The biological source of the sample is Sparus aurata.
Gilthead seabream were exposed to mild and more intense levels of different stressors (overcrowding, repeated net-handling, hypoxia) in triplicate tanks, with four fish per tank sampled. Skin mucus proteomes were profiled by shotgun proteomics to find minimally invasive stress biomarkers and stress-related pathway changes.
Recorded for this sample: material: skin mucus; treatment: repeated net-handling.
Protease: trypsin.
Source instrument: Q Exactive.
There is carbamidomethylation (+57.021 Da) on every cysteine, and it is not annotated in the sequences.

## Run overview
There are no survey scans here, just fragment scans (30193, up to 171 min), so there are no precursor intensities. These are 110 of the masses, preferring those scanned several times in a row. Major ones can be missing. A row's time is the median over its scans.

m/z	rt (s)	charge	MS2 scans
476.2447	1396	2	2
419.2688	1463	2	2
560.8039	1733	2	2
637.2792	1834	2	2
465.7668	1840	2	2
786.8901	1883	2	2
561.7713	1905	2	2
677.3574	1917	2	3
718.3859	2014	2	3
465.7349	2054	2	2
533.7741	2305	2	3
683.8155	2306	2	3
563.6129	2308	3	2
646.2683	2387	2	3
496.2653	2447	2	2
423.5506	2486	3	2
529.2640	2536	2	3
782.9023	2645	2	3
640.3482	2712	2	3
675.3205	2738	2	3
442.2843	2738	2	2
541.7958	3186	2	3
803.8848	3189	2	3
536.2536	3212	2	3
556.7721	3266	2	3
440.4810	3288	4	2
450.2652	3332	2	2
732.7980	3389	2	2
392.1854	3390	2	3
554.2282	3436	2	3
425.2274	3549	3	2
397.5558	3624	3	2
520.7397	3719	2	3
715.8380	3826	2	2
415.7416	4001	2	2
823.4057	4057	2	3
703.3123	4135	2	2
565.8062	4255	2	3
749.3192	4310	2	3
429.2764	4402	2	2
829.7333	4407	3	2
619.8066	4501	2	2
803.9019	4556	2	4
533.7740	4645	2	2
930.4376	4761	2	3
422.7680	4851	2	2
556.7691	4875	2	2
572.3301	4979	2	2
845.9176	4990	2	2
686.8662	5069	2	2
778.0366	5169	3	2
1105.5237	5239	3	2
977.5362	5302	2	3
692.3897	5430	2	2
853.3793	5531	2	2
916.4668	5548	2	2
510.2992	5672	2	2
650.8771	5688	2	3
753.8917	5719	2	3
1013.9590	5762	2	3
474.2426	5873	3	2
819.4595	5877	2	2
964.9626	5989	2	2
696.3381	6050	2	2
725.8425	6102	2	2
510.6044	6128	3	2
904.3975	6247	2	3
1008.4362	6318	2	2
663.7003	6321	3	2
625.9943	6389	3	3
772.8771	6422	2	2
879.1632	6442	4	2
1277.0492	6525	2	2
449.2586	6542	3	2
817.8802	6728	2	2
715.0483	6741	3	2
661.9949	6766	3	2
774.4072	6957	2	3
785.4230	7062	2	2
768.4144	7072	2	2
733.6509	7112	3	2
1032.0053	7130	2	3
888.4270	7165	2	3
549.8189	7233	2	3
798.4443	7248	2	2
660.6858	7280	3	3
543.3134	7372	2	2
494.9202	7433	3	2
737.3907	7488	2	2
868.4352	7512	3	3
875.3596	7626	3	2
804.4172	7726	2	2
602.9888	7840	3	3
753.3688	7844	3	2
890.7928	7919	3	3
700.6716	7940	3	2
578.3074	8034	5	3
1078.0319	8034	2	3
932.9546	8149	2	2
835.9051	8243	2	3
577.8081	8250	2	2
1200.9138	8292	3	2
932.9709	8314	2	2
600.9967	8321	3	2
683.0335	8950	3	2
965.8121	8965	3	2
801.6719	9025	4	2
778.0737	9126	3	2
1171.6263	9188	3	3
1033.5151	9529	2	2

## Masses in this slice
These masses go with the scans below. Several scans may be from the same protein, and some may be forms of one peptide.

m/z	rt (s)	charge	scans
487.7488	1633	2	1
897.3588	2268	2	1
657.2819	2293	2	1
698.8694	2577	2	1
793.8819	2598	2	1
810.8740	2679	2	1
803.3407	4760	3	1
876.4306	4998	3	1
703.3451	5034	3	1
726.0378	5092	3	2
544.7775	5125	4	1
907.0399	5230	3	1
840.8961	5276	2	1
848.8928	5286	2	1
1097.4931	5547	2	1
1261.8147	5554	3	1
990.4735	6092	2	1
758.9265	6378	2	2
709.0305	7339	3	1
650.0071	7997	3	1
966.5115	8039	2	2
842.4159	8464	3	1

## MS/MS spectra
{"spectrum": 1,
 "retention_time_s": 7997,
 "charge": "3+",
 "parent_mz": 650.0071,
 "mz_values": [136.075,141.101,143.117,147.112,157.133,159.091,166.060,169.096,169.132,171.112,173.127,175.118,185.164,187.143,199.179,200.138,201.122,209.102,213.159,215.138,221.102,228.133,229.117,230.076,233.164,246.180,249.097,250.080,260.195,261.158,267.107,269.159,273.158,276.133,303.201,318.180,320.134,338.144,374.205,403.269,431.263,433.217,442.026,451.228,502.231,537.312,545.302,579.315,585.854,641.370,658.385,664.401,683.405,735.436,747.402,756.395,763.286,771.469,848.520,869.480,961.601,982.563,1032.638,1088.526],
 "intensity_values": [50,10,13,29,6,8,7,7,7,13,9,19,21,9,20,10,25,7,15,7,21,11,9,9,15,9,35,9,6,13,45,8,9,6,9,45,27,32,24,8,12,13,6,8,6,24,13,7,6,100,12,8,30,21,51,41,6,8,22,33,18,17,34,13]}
Assignments:
y1 147.112
y2 246.180
y5 579.315
y7 747.402
y7 2+ 374.205
b2 213.159
b9 1088.526
y7-CH4SO 683.405
a2 185.164
Assignment: VLIFQEDNEIPASVM[+15.9949]VK
Probability correct: 90%
Also possible: none found
Protein: Caveolae associated protein 2a (CAVIN2, A0A671W2Q9)
Another precursor seems to contribute: EHALLAFTLGVK (2+), giving b2 267.107, y3 303.201, b3 338.144, b4 451.228, y6 664.401, y7 735.436, y8 848.520, y9 961.601, y10 1032.638

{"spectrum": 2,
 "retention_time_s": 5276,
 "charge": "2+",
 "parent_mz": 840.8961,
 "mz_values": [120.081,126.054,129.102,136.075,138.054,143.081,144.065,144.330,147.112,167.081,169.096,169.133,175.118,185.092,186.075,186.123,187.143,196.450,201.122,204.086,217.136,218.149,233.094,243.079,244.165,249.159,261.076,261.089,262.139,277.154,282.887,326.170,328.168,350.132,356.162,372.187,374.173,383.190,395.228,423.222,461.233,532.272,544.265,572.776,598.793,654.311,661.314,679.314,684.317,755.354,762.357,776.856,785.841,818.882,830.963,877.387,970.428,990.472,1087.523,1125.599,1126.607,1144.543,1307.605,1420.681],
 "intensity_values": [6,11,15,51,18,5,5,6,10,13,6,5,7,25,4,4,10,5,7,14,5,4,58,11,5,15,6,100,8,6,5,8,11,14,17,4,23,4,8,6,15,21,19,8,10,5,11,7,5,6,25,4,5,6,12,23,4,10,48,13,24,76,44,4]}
Assignments:
y1 147.112
y2 262.139
y4 461.233
y5 532.272
y6 661.314
y7 762.357
y8 877.387
y9 990.472
y10 1087.523
y10 2+ 544.265
y11 1144.543
y11 2+ 572.776
y12 1307.605
y12 2+ 654.311
y13 1420.681
b2 261.089
b3 374.173
y1-H2O 129.102
y3-H2O 372.187
b2-H2O 243.079
b3-H2O 356.162
a2 233.094
internal AA 143.081
internal IY-CO 249.159
internal IY 277.154
internal PLD 326.170
internal GPLD 383.190
imm Y 136.075
Assignment: EMIYGPLDTEAAQDK
Probability correct: 99%
Also possible: none found
Protein: a variant or close relative of HD domain-containing protein (LOC115585100, A0A671W541)

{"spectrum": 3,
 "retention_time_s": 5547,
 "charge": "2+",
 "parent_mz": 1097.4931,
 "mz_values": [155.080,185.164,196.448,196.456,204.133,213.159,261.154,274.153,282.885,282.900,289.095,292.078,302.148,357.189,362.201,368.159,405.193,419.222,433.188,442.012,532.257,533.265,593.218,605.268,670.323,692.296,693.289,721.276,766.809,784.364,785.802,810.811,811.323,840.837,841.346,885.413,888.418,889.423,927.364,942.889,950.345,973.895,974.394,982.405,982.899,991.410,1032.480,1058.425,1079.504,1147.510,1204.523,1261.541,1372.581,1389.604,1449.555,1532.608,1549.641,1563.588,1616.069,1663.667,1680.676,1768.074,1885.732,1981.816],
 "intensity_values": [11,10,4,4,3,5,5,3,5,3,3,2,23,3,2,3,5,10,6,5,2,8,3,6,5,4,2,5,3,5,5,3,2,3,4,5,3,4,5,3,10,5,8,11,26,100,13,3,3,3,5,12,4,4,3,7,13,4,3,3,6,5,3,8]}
Assignments:
y2 204.133
y3 261.154
y4 362.201
y5 419.222
y6 533.265
y7 670.323
y8 784.364
y9 885.413
y10 1032.480
y11 1147.510
y12 1204.523
y13 1261.541
y14 1389.604
y15 1549.641
y16 1680.676
y16 2+ 840.837
y18 2+ 942.889
y19 1981.816
y19 2+ 991.410
b2 213.159
y14-NH3 1372.581
y15-NH3 1532.608
y15-NH3 2+ 766.809
y19-H2O 2+ 982.405
y19-NH3 2+ 982.899
a2 185.164
internal PG 155.080
internal CQ 289.095
internal MC 292.078
internal PGF 302.148
internal PGFM 433.188
internal PGFMC 593.218
internal PGFMCQ 721.276
y16 2+ M+1 841.346
Assignment: VIPGFMCQGGDFTNHNGTGGK
Probability correct: 99%
Also possible: none found
Protein: Peptidyl-prolyl cis-trans isomerase (LOC115592637, A0A671YJV0)

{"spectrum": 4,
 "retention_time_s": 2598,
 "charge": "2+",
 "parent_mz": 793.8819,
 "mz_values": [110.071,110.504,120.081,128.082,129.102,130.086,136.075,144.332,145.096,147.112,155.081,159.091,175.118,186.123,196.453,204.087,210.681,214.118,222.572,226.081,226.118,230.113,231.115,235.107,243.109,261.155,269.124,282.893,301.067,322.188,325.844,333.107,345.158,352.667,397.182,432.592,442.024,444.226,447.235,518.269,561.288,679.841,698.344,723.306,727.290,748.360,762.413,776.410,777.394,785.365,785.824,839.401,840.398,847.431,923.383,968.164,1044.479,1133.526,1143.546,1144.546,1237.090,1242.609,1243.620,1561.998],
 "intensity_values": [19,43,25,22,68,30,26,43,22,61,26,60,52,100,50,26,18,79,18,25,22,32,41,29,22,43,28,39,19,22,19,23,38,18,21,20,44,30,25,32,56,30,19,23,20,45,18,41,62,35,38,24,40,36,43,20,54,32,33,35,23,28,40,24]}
Assignments:
y1 147.112
y5 561.288
y6 698.344
y9 1044.479
y10 1143.546
y11 1242.609
b2 214.118
b3 345.158
b4 444.226
y1-H2O 129.102
y1-NH3 130.086
a2 186.123
parent-NH3 2+ 785.365
imm H 110.071
y10 M+1 1144.546
y11 M+1 1243.620
Assignment: NVMVVSCVHPTSEK
Probability correct: 90%
Also possible: none found
Protein: Protein phosphatase 4, regulatory subunit 2b (ppp4r2b, A0A671XH26)

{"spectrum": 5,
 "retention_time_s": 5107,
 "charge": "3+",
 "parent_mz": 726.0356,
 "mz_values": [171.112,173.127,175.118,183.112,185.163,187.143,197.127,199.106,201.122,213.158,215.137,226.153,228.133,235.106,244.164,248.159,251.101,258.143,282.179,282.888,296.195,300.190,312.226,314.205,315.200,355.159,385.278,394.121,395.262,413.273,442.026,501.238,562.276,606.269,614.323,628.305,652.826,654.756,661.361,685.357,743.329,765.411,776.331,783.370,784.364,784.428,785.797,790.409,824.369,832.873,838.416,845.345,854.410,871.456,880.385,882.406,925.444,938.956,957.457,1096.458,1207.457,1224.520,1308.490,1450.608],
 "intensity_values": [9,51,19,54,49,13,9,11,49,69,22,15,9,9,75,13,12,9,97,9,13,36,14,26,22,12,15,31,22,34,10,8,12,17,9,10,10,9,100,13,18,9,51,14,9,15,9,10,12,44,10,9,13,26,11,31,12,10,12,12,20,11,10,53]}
Assignments:
y2 244.164
y3 315.200
y5 606.269
y6 743.329
y7 880.385
y9 1096.458
y10 1224.520
y12 1450.608
y13 2+ 776.331
y14 2+ 832.873
y15 2+ 882.406
y16 2+ 938.956
b2 201.122
b3 300.190
b4 413.273
y2-H2O 226.153
b2-H2O 183.112
b3-H2O 282.179
b4-H2O 395.262
a2 173.127
a4 385.278
internal TP-CO 171.112
internal VL-CO 185.163
internal LT-CO 187.143
internal LT-H2O 197.127
internal TP 199.106
internal VL 213.158
internal LT 215.137
internal TVL-H2O 296.195
internal VLV 312.226
internal TVL 314.205
internal PEQ 355.159
Assignment: VTVLVLTPEQSEHHCMAPK
Probability correct: 99%
Also possible: none found
Protein: Serine peptidase inhibitor, Kunitz type 1 a (spint1a, A0A671XD07)

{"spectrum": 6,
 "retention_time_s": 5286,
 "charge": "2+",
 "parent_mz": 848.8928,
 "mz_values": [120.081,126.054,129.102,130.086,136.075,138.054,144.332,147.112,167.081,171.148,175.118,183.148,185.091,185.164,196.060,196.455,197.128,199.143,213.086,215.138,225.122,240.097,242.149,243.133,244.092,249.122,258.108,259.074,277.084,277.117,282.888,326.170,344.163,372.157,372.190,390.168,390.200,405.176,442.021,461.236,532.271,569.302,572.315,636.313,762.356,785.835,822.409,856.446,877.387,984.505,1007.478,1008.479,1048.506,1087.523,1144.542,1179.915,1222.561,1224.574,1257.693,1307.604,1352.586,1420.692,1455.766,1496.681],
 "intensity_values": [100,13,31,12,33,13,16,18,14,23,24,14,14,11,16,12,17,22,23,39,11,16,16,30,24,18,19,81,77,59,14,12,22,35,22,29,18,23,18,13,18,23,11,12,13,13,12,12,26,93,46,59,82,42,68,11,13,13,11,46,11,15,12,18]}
Compared with scan 2, the neutral mass is about 15.99 Da heavier. Recurring here: that scan's y1, y4, y5, y7, y8, y10, y11 and y13. Moved by the same mass: that scan's b2 to 277.084, b3 to 390.168.
Assignments:
y1 147.112
y3 390.200
y4 461.236
y5 532.271
y7 762.356
y8 877.387
y10 1087.523
y11 1144.542
y13 1420.692
b2 277.084
b3 390.168
y1-H2O 129.102
y1-NH3 130.086
y3-H2O 372.190
b2-CH4SO 213.086
b2-H2O 259.074
b3-CH4SO 326.170
b3-H2O 372.157
imm Y 136.075
Assignment: EM[+15.9949]IYGPLDTEAAQDK
Probability correct: 99%
Also possible: none found
Protein: a variant or close relative of HD domain-containing protein (LOC115585100, A0A671W541)

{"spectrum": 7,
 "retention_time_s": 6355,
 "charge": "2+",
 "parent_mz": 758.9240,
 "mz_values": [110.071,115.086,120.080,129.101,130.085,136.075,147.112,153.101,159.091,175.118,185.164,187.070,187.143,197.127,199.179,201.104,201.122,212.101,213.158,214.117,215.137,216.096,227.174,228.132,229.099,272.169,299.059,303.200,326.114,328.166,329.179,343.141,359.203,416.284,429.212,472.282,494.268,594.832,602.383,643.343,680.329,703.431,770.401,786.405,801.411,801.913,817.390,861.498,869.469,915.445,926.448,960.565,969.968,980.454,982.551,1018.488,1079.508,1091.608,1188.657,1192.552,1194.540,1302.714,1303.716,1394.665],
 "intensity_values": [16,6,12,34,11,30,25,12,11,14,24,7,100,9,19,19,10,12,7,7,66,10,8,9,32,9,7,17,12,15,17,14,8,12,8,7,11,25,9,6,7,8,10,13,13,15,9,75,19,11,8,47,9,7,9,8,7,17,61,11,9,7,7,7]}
Assignments: none made
Assignment: unidentified
Part of the spectrum fits: KPTLSDQVIVNYENAELSPR (3+), giving y1 175.118, y2 272.169, y3 359.203, b7 770.401, y7 786.405, b8 869.469, b9 982.551, y10 1192.552

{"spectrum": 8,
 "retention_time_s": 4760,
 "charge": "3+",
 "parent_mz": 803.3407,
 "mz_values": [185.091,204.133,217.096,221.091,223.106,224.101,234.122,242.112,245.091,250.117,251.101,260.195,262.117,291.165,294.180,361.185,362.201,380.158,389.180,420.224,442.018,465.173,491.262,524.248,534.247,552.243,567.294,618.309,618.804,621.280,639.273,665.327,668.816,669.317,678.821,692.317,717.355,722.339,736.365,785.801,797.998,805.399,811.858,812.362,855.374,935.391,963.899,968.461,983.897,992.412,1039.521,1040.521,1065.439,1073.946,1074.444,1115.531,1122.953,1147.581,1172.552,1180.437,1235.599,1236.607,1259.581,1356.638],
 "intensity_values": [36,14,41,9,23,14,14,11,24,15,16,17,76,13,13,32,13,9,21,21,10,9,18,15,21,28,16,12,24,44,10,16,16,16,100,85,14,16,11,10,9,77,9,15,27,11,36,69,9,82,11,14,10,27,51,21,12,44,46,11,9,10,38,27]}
Assignments:
y2 260.195
y3 420.224
y4 491.262
y6 717.355
y11 2+ 668.816
y14 2+ 811.858
y15 2+ 855.374
y16 2+ 935.391
y17 2+ 963.899
y18 2+ 992.412
y19 2+ 1073.946
b2 262.117
y18-NH3 2+ 983.897
y19-NH3 2+ 1065.439
b2-NH3 245.091
b4-NH3 465.173
a2 234.122
y11 2+ M+1 669.317
y14 2+ M+1 812.362
y19 2+ M+1 1074.444
Assignment: FNYGGCSGNDNRFDSPEACIK
Probability correct: 99%
Also possible: none found
Protein: Serine peptidase inhibitor, Kunitz type 1 a (spint1a, A0A671XD07)
Another precursor seems to contribute: YSPSGFYIASGDASGK (2+), giving y2 204.133, b2 251.101, y3 291.165, y4 362.201, y6 534.247, y7 621.280, b6 639.273, y8 692.317, y9 805.399, y10 968.461, y11 1115.531, y12 1172.552, y13 1259.581, y14 1356.638

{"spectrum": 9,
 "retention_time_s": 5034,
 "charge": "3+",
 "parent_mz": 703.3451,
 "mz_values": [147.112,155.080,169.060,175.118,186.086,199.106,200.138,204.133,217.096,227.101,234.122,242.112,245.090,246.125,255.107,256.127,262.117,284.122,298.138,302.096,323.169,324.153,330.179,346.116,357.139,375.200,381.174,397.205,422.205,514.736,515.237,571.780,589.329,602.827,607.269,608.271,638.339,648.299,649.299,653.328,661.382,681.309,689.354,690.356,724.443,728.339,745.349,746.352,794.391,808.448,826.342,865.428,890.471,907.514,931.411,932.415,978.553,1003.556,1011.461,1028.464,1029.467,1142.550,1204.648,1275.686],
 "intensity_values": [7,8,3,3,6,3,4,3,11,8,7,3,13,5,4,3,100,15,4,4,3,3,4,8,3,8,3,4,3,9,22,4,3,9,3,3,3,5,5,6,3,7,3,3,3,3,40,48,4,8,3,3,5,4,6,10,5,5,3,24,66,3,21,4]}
Assignments:
y1 147.112
y6 661.382
y7 808.448
y8 907.514
y9 978.553
y11 1204.648
y11 2+ 602.827
y12 1275.686
b2 186.086
b3 346.116
b2-NH3 169.060
Assignment: ANCIDSTAAPEAVFASEVKK
Probability correct: 90%
Also possible: none found
Protein: rRNA 2'-O-methyltransferase fibrillarin (FBL, A0A671TUD9)
Another precursor seems to contribute: FNLPGEPPESMGK (2+), giving y2 204.133, b2 262.117, b3 375.200, y4 422.205, y6 648.299, y7 745.349, y9 931.411, y10 1028.464

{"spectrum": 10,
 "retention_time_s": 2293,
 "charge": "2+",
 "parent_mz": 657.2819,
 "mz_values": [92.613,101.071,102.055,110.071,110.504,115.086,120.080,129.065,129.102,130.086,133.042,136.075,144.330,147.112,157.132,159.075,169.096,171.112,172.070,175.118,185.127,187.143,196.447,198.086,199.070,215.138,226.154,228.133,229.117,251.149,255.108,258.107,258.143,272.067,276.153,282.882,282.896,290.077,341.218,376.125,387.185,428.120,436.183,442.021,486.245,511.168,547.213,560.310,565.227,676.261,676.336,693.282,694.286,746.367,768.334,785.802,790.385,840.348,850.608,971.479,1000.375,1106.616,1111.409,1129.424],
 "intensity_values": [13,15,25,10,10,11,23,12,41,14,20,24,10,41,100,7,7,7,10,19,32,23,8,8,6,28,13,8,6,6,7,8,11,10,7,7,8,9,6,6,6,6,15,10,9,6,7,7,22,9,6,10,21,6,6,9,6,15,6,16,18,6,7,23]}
Assignments:
y1 147.112
y2 276.153
y3 436.183
y4 565.227
y5 693.282
y6 840.348
y7 1000.375
y8 1129.424
b2 185.127
y1-H2O 129.102
y1-NH3 130.086
y2-H2O 258.143
y4-H2O 547.213
y5-NH3 676.261
y8-H2O 1111.409
a2 157.132
imm Q 101.071
imm E 102.055
imm F 120.080
imm C(cam) 133.042
Assignment: AIECFQECEK
Probability correct: 99%
Also possible: none found
Protein: Sterile alpha motif domain containing 9 like (LOC115574790, A0A671X1Y5)

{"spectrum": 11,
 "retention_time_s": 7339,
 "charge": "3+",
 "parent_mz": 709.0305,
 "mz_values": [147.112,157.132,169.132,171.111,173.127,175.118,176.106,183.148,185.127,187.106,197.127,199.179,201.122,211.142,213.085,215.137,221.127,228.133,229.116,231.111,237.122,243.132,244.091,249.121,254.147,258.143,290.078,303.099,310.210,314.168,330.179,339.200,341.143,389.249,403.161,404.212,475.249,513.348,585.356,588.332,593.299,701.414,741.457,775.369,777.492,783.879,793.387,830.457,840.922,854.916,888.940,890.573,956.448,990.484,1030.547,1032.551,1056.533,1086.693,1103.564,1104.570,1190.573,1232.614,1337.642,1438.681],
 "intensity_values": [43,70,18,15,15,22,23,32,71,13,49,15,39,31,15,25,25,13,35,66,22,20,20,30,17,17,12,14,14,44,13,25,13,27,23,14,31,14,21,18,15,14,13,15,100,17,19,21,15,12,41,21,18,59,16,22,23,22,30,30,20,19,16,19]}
Assignments:
y1 147.112
y4 513.348
y6 741.457
y9 1030.547
y10 1190.573
y11 1337.642
y12 1438.681
y13 2+ 783.879
y15 2+ 888.940
b2 249.121
y13-NH3 2+ 775.369
b2-H2O 231.111
b3-H2O 330.179
a2 221.127
internal VPL 310.210
internal PLQ 339.200
Assignment: FTVPLQTFCSSDLDRPLK via the M+1 peak
Probability correct: 90%
Also possible: none found
Protein: Copine-3 (CPNE1, A0A671YG07)
Another precursor seems to contribute: ALEICELLAQEK (2+), giving b2 185.127, b3 314.168, y3 404.212, y4 475.249, y5 588.332, y6 701.414, y7 830.457, y8 990.484, y9 1103.564, y10 1232.614

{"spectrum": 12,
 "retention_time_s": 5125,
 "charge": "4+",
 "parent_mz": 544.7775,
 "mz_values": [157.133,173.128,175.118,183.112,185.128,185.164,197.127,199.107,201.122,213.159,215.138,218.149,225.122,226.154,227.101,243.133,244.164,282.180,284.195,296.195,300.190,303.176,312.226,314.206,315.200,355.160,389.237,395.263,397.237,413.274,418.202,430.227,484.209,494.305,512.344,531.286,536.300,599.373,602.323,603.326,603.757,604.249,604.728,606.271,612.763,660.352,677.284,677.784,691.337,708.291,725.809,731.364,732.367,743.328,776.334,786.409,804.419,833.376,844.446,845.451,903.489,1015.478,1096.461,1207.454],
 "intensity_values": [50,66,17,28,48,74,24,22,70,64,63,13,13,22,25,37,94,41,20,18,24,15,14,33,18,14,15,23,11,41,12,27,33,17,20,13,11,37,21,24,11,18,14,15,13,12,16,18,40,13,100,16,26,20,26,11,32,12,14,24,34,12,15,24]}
The same neutral mass as scan 5, at another charge and at about the same time. The peaks in common include scan 5's b3, b4, y2, y3, y5, y6, y9 and y13 2+.
Assignments:
y2 244.164
y3 315.200
y5 606.271
y6 743.328
y9 1096.461
y10 2+ 612.763
y11 2+ 677.284
y12 2+ 725.809
y12 3+ 484.209
y13 2+ 776.334
b2 201.122
b3 300.190
b4 413.274
b5 512.344
y2-H2O 226.154
y10-H2O 2+ 603.757
y10-NH3 2+ 604.249
b2-H2O 183.112
b3-H2O 282.180
b4-H2O 395.263
a2 173.128
internal TVL-H2O 296.195
internal VLV 312.226
internal TVL 314.206
internal PEQ 355.160
internal PEQSEH 708.291
y11 2+ M+1 677.784
Assignment: VTVLVLTPEQSEHHCMAPK
Probability correct: 99%
Also possible: none found
Protein: Serine peptidase inhibitor, Kunitz type 1 a (spint1a, A0A671XD07)
Another precursor seems to contribute: ELLEALDAGR (2+), giving y1 175.118, b2 243.133, y3 303.176, y4 418.202, y5 531.286, y6 602.323, y7 731.364, y8 844.446

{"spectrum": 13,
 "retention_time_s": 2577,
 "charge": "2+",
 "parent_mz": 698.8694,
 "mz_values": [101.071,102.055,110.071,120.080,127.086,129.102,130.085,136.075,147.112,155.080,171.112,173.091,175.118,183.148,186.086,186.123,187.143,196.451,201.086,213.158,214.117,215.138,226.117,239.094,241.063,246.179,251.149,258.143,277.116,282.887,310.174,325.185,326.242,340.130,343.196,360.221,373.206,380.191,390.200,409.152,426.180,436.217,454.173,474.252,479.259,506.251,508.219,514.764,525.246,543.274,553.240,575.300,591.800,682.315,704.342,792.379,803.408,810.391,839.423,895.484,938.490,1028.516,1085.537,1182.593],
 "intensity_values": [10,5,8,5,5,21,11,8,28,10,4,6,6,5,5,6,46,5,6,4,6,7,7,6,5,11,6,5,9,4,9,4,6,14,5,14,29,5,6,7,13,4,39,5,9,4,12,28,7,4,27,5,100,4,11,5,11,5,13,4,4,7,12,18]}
Assignments:
y1 147.112
y3 373.206
y4 474.252
y5 575.300
y6 704.342
y7 803.408
y9 1028.516
y9 2+ 514.764
y10 1085.537
y10 2+ 543.274
y11 1182.593
y11 2+ 591.800
b2 215.138
y1-H2O 129.102
y1-NH3 130.085
y2-H2O 258.143
y9-NH3 2+ 506.251
a2 187.143
internal PG-CO 127.086
internal PG 155.080
internal PQ 226.117
internal PQV 325.185
internal PGPQ 380.191
internal PGPQV 479.259
imm Q 101.071
imm E 102.055
Assignment: TIPGPQVETTPEK
Probability correct: 99%
Also possible: none found
Protein: Caveolae associated protein 2a (CAVIN2, A0A671W2Q9)

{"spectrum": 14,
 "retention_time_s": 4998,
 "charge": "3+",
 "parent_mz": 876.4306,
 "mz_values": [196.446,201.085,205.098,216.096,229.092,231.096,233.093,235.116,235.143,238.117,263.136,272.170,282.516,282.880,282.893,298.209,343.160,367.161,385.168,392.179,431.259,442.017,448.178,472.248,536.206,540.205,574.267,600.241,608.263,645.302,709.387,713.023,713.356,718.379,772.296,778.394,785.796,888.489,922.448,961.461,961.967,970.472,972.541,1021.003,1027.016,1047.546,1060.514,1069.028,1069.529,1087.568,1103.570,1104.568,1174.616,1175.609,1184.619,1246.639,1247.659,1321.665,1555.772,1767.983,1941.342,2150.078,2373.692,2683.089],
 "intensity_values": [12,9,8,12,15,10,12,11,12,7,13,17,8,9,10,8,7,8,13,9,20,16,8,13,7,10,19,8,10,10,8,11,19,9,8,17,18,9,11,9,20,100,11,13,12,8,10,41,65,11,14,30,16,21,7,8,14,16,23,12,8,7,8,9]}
Assignments:
y4 431.259
y10 972.541
y11 1087.568
y13 1321.665
y15 1555.772
y15 2+ 778.394
y19 2+ 970.472
y20 2+ 1027.016
y19-H2O 2+ 961.461
y19-NH3 2+ 961.967
internal PGTE 385.168
Assignment: GTTNNSLPGTEPHSFDTAQGALGQVK
Probability correct: 90%
Also possible: none found
Protein: Microprocessor complex subunit DGCR8 (DGCR8, A0A671YJK5)
Another precursor seems to contribute: VYELAAGGTAVGTGLNTR (2+), giving b2 263.136, b3 392.179, y7 718.379, y9 888.489, y12 1103.570, y13 1174.616

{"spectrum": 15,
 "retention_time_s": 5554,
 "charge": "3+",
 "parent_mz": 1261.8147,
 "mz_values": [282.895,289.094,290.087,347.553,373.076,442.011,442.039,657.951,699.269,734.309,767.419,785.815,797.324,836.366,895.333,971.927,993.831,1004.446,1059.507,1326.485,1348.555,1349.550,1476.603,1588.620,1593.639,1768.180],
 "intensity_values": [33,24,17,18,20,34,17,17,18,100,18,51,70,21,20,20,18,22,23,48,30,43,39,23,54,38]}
Assignments:
y6 734.309
y11 1326.485
y14 1593.639
y14 2+ 797.324
b3 289.094
Assignment: CGAPCTTEQFTCGNGCCLDPGLECDSTPQCSDK via the M+1 peak
Probability correct: 45%
Also possible: CGAPCTTEQFTCGN[+0.9840]GCCLDPGLECDSTPQCSDK 15%
Protein: Serine peptidase inhibitor, Kunitz type 1 a (spint1a, A0A671XD07), if the peptide is right

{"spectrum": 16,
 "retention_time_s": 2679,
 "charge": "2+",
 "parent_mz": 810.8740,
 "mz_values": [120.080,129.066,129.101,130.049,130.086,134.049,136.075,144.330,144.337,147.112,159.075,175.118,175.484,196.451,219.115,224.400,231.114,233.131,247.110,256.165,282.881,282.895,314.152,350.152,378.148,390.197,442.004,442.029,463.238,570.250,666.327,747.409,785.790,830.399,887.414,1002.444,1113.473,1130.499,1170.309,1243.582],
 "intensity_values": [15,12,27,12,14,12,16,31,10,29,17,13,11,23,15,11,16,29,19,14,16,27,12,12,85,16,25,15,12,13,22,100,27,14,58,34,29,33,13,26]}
Assignments: none made
Assignment: not identified

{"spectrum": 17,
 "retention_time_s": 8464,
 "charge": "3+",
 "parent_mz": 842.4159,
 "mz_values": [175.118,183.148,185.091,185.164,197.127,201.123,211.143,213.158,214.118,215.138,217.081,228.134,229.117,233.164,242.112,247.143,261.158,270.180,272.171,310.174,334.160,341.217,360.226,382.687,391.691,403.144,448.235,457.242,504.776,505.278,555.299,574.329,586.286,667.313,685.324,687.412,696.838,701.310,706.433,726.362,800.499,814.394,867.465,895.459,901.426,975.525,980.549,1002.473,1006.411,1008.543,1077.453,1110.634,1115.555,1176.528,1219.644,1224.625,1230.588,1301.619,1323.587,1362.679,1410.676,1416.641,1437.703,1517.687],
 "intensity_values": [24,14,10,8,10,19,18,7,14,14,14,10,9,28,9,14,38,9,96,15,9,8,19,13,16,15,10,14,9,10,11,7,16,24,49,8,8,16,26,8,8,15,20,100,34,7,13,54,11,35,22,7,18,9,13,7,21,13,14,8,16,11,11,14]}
Assignments:
y2 310.174
y3 457.242
y4 586.286
y5 701.310
y6 814.394
y7 901.426
y8 1002.473
y9 1115.555
y10 1230.588
y11 1301.619
y12 1416.641
y13 1517.687
b7 685.324
b8 2+ 391.691
b9 895.459
b9 2+ 448.235
b10 1008.543
b10 2+ 504.776
b11 2+ 555.299
b12 1224.625
b14 1410.676
b7-H2O 667.313
b7-H2O 2+ 334.160
b8-H2O 2+ 382.687
b14-H2O 2+ 696.838
a9 867.465
a10 980.549
internal PL-CO 183.148
internal SP 185.091
internal LT-H2O 197.127
internal SL 201.123
internal PL 211.143
internal LT 215.138
internal TD 217.081
internal DL 229.117
internal GSP 242.112
internal TDAD 403.144
b10 2+ M+1 505.278
Assignment: RPDATGSPLLTDADLTSLDEFYK
Probability correct: 99%
Also possible: none found
Protein: Cell cycle associated protein 1a (CAPRIN1, A0A671UEF1)

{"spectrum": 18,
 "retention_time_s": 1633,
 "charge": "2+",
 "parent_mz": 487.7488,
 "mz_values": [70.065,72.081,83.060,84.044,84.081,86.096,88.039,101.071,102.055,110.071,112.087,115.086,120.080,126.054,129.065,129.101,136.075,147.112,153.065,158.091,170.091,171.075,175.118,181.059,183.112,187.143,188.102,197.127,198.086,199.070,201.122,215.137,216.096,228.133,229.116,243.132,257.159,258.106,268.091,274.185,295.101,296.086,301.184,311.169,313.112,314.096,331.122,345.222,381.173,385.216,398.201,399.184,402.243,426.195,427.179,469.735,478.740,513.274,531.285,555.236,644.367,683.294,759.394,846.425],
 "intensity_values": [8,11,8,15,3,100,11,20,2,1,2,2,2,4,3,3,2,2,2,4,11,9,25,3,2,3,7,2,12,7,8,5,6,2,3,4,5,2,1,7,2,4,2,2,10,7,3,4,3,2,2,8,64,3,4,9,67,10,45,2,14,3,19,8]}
Assignments:
y1 175.118
y2 274.185
y3 345.222
y4 402.243
y5 531.285
y6 644.367
y7 759.394
y8 846.425
b2 216.096
b3 331.122
y1-NH3 158.091
y2-NH3 257.159
y4-NH3 385.216
y5-H2O 513.274
b2-H2O 198.086
b2-NH3 199.070
b3-H2O 313.112
b3-NH3 314.096
b4-H2O 426.195
b4-NH3 427.179
b5-H2O 555.236
b7-H2O 683.294
a1 101.071
a2 188.102
parent-H2O 2+ 478.740
internal GA 129.065
internal DL-CO 201.122
internal LE-CO 215.137
internal GAV 228.133
internal DL 229.116
internal LE 243.132
internal EGA 258.106
imm V 72.081
imm E-H2O 84.044
imm L/I 86.096
imm D 88.039
imm E 102.055
imm R-NH3 112.087
Assignment: QSDLEGAVR
Probability correct: 99%
Also possible: none found
Protein: Caveolae associated protein 2a (CAVIN2, A0A671W2Q9)

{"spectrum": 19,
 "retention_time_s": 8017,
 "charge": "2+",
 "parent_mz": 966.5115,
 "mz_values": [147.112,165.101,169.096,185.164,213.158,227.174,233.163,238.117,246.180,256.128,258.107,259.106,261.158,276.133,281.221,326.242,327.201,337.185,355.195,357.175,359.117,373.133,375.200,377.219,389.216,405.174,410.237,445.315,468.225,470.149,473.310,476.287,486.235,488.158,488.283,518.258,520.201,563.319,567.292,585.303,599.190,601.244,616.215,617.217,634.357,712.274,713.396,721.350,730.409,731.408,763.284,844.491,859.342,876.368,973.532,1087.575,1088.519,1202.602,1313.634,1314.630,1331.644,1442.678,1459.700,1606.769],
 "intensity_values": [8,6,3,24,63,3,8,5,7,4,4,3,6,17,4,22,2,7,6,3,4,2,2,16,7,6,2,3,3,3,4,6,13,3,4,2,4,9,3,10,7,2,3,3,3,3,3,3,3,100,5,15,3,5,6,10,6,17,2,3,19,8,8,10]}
Compared with scan 1, this peptide measures about 15.99 Da lighter. The peaks in common include scan 1's b2, b9, y1 and y2. Moved by the same mass: that scan's y5 to 563.319, y7 to 731.408.
Assignments:
y1 147.112
y2 246.180
y3 377.219
y4 476.287
y5 563.319
y6 634.357
y7 731.408
y8 844.491
y9 973.532
y10 1087.575
y11 1202.602
y12 1331.644
y13 1459.700
y14 1606.769
b2 213.158
b3 326.242
b4 473.310
b6 730.409
b9 1088.519
y12-H2O 1313.634
y13-NH3 1442.678
y13-H2O 2+ 721.350
a2 185.164
a4 445.315
internal PA 169.096
internal LI 227.174
internal IF-CO 233.163
internal PAS-H2O 238.117
internal PAS 256.128
internal QE 258.107
internal IF 261.158
internal FQ 276.133
internal PASV 355.195
internal NEI 357.175
internal EDN 359.117
internal QED 373.133
internal IFQ 389.216
internal FQE 405.174
internal PASVM 486.235
internal EDNE 488.158
internal IFQE 518.258
internal FQED 520.201
internal PASVMV 585.303
y12-H2O M+1 1314.630
Assignment: VLIFQEDNEIPASVMVK
Probability correct: 99%
Also possible: none found
Protein: Caveolae associated protein 2a (CAVIN2, A0A671W2Q9)

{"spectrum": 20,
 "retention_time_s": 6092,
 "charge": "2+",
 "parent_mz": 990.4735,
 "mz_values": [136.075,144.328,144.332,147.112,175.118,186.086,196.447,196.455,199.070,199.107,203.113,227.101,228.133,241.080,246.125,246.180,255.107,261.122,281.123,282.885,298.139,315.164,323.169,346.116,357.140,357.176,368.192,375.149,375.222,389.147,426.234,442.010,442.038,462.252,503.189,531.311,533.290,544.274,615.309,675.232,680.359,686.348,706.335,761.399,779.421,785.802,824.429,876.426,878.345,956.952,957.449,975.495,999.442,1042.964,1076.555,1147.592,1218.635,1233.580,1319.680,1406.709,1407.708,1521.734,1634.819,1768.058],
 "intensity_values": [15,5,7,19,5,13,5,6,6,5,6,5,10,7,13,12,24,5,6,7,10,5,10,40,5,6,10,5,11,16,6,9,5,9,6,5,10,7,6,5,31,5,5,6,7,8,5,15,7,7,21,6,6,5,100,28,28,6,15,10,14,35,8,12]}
Against scan 9, the neutral mass is about 128.08 Da lighter. Recurring here: scan 9's b2, b3 and y1. Shifted by that mass: that scan's y6 to 533.290 (y5 here), y7 to 680.359 (y6 here), y8 to 779.421 (y7 here), y11 to 1076.555 (y10 here), y12 to 1147.592 (y11 here).
Assignments:
y1 147.112
y2 246.180
y3 375.222
y4 462.252
y5 533.290
y6 680.359
y7 779.421
y10 1076.555
y11 1147.592
y12 1218.635
y13 1319.680
y14 1406.709
y15 1521.734
y16 1634.819
b2 186.086
b3 346.116
internal PE-CO 199.107
internal PE 227.101
internal APE 298.139
internal DSTA 375.149
internal CID 389.147
internal NCID 503.189
internal PEAVF 544.274
internal PEAVFA 615.309
y14 M+1 1407.708
Assignment: ANCIDSTAAPEAVFASEVK
Probability correct: 99%
Also possible: none found
Protein: rRNA 2'-O-methyltransferase fibrillarin (FBL, A0A671TUD9)

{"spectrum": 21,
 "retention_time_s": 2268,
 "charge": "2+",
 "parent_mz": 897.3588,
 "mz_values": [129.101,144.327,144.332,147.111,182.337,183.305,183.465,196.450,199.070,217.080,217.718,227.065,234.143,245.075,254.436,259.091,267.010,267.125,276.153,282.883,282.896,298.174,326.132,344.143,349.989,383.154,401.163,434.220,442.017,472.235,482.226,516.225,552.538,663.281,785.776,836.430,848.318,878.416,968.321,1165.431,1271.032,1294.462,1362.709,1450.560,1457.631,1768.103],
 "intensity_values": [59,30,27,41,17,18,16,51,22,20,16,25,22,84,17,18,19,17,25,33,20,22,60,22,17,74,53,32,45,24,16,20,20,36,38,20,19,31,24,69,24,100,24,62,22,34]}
Assignments:
y1 147.111
y2 276.153
y5 663.281
y9 1165.431
y10 1294.462
y12 1450.560
b2 245.075
b3 344.143
b4 401.163
y1-H2O 129.101
y4-H2O 516.225
b2-H2O 227.065
b3-H2O 326.132
b4-H2O 383.154
b5-H2O 482.226
a2 217.080
internal EE 259.091
Assignment: EDVGVEDEEEEEEEK
Probability correct: 99%
Also possible: none found
Protein: Caveolae associated protein 2a (CAVIN2, A0A671W2Q9)

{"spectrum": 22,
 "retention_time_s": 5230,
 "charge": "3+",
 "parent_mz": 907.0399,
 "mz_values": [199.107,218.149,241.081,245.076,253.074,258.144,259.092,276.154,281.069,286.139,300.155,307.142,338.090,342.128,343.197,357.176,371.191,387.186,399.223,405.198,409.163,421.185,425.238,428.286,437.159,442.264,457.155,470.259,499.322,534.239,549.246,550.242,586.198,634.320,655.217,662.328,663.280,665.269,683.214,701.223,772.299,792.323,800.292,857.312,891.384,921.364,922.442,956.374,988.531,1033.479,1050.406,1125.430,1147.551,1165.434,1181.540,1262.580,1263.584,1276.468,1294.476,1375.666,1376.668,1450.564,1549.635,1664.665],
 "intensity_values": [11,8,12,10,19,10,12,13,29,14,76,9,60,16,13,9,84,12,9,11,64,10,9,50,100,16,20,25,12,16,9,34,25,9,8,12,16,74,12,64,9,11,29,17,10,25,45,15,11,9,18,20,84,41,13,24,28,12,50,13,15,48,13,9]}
Compared with scan 21, the neutral mass is about 925.39 Da heavier. The peaks in common include scan 21's y2, y5, y9, y10 and y12.
Assignments:
y2 276.154
y3 405.198
y4 534.239
y5 663.280
y6 792.323
y7 921.364
y8 1050.406
y9 1165.434
y10 1294.476
y12 1450.564
y13 1549.635
y14 1664.665
y19 2+ 1125.430
b3 300.155
b4 371.191
b5 470.259
y2-H2O 258.144
y3-H2O 387.186
y10-H2O 1276.468
a4 343.197
a5 442.264
internal GVE 286.139
internal PED 342.128
internal DLAV 399.223
internal PEDD 457.155
internal PEDDE 586.198
internal PEDDED 701.223
Assignment: ADLAVPEDDEDVGVEDEEEEEEEK
Probability correct: 99%
Also possible: none found
Protein: Caveolae associated protein 2a (CAVIN2, A0A671W2Q9)

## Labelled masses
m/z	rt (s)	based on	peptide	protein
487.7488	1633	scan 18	QSDLEGAVR	CAVIN2
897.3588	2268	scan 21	EDVGVEDEEEEEEEK	CAVIN2
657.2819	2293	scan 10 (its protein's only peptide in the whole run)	AIECFQECEK	Sterile alpha motif domain containing 9 like (A0A671X1Y5) (rests on one peptide)
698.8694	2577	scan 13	TIPGPQVETTPEK	CAVIN2
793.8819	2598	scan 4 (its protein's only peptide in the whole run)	NVMVVSCVHPTSEK	ppp4r2b (rests on one peptide)
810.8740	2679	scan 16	not assigned	-
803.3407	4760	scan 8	FNYGGCSGNDNRFDSPEACIK	spint1a
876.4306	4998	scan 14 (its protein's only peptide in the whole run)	GTTNNSLPGTEPHSFDTAQGALGQVK	DGCR8 (rests on one peptide)
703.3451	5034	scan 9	ANCIDSTAAPEAVFASEVKK	FBL
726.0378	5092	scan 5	VTVLVLTPEQSEHHCMAPK	spint1a
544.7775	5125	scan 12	VTVLVLTPEQSEHHCMAPK	spint1a
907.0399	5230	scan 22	ADLAVPEDDEDVGVEDEEEEEEEK	CAVIN2
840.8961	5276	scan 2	EMIYGPLDTEAAQDK	a variant or close relative of HD domain-containing protein (A0A671W541)
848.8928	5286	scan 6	EM[+15.9949]IYGPLDTEAAQDK	a variant or close relative of HD domain-containing protein (A0A671W541)
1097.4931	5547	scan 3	VIPGFMCQGGDFTNHNGTGGK	Peptidyl-prolyl cis-trans isomerase (A0A671YJV0)
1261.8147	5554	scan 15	CGAPCTTEQFTCGNGCCLDPGLECDSTPQCSDK via the M+1 peak (only a guess)	spint1a, if the peptide is right
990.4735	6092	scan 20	ANCIDSTAAPEAVFASEVK	FBL
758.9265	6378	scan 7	not assigned	-
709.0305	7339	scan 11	FTVPLQTFCSSDLDRPLK via the M+1 peak	CPNE1
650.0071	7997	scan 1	VLIFQEDNEIPASVM[+15.9949]VK	CAVIN2
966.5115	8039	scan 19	VLIFQEDNEIPASVMVK	CAVIN2
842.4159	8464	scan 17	RPDATGSPLLTDADLTSLDEFYK	CAPRIN1

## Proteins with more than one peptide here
- Scans 1, 13, 18, 19, 21 and 22: 5 peptides of Caveolae associated protein 2a (CAVIN2, A0A671W2Q9). These scans cover residues 20-32, 108-116, 182-198 and 423-446 of its 503 residues.
- Scans 5, 8 and 12: 2 peptides of Serine peptidase inhibitor, Kunitz type 1 a (spint1a, A0A671XD07). These scans cover residues 226-244 and 401-421 of its 509 residues. Scan 15 may belong here too.
- Scans 9 and 20: 2 peptides of rRNA 2'-O-methyltransferase fibrillarin (FBL, A0A671TUD9). These scans cover residues 262-281 of its 317 residues.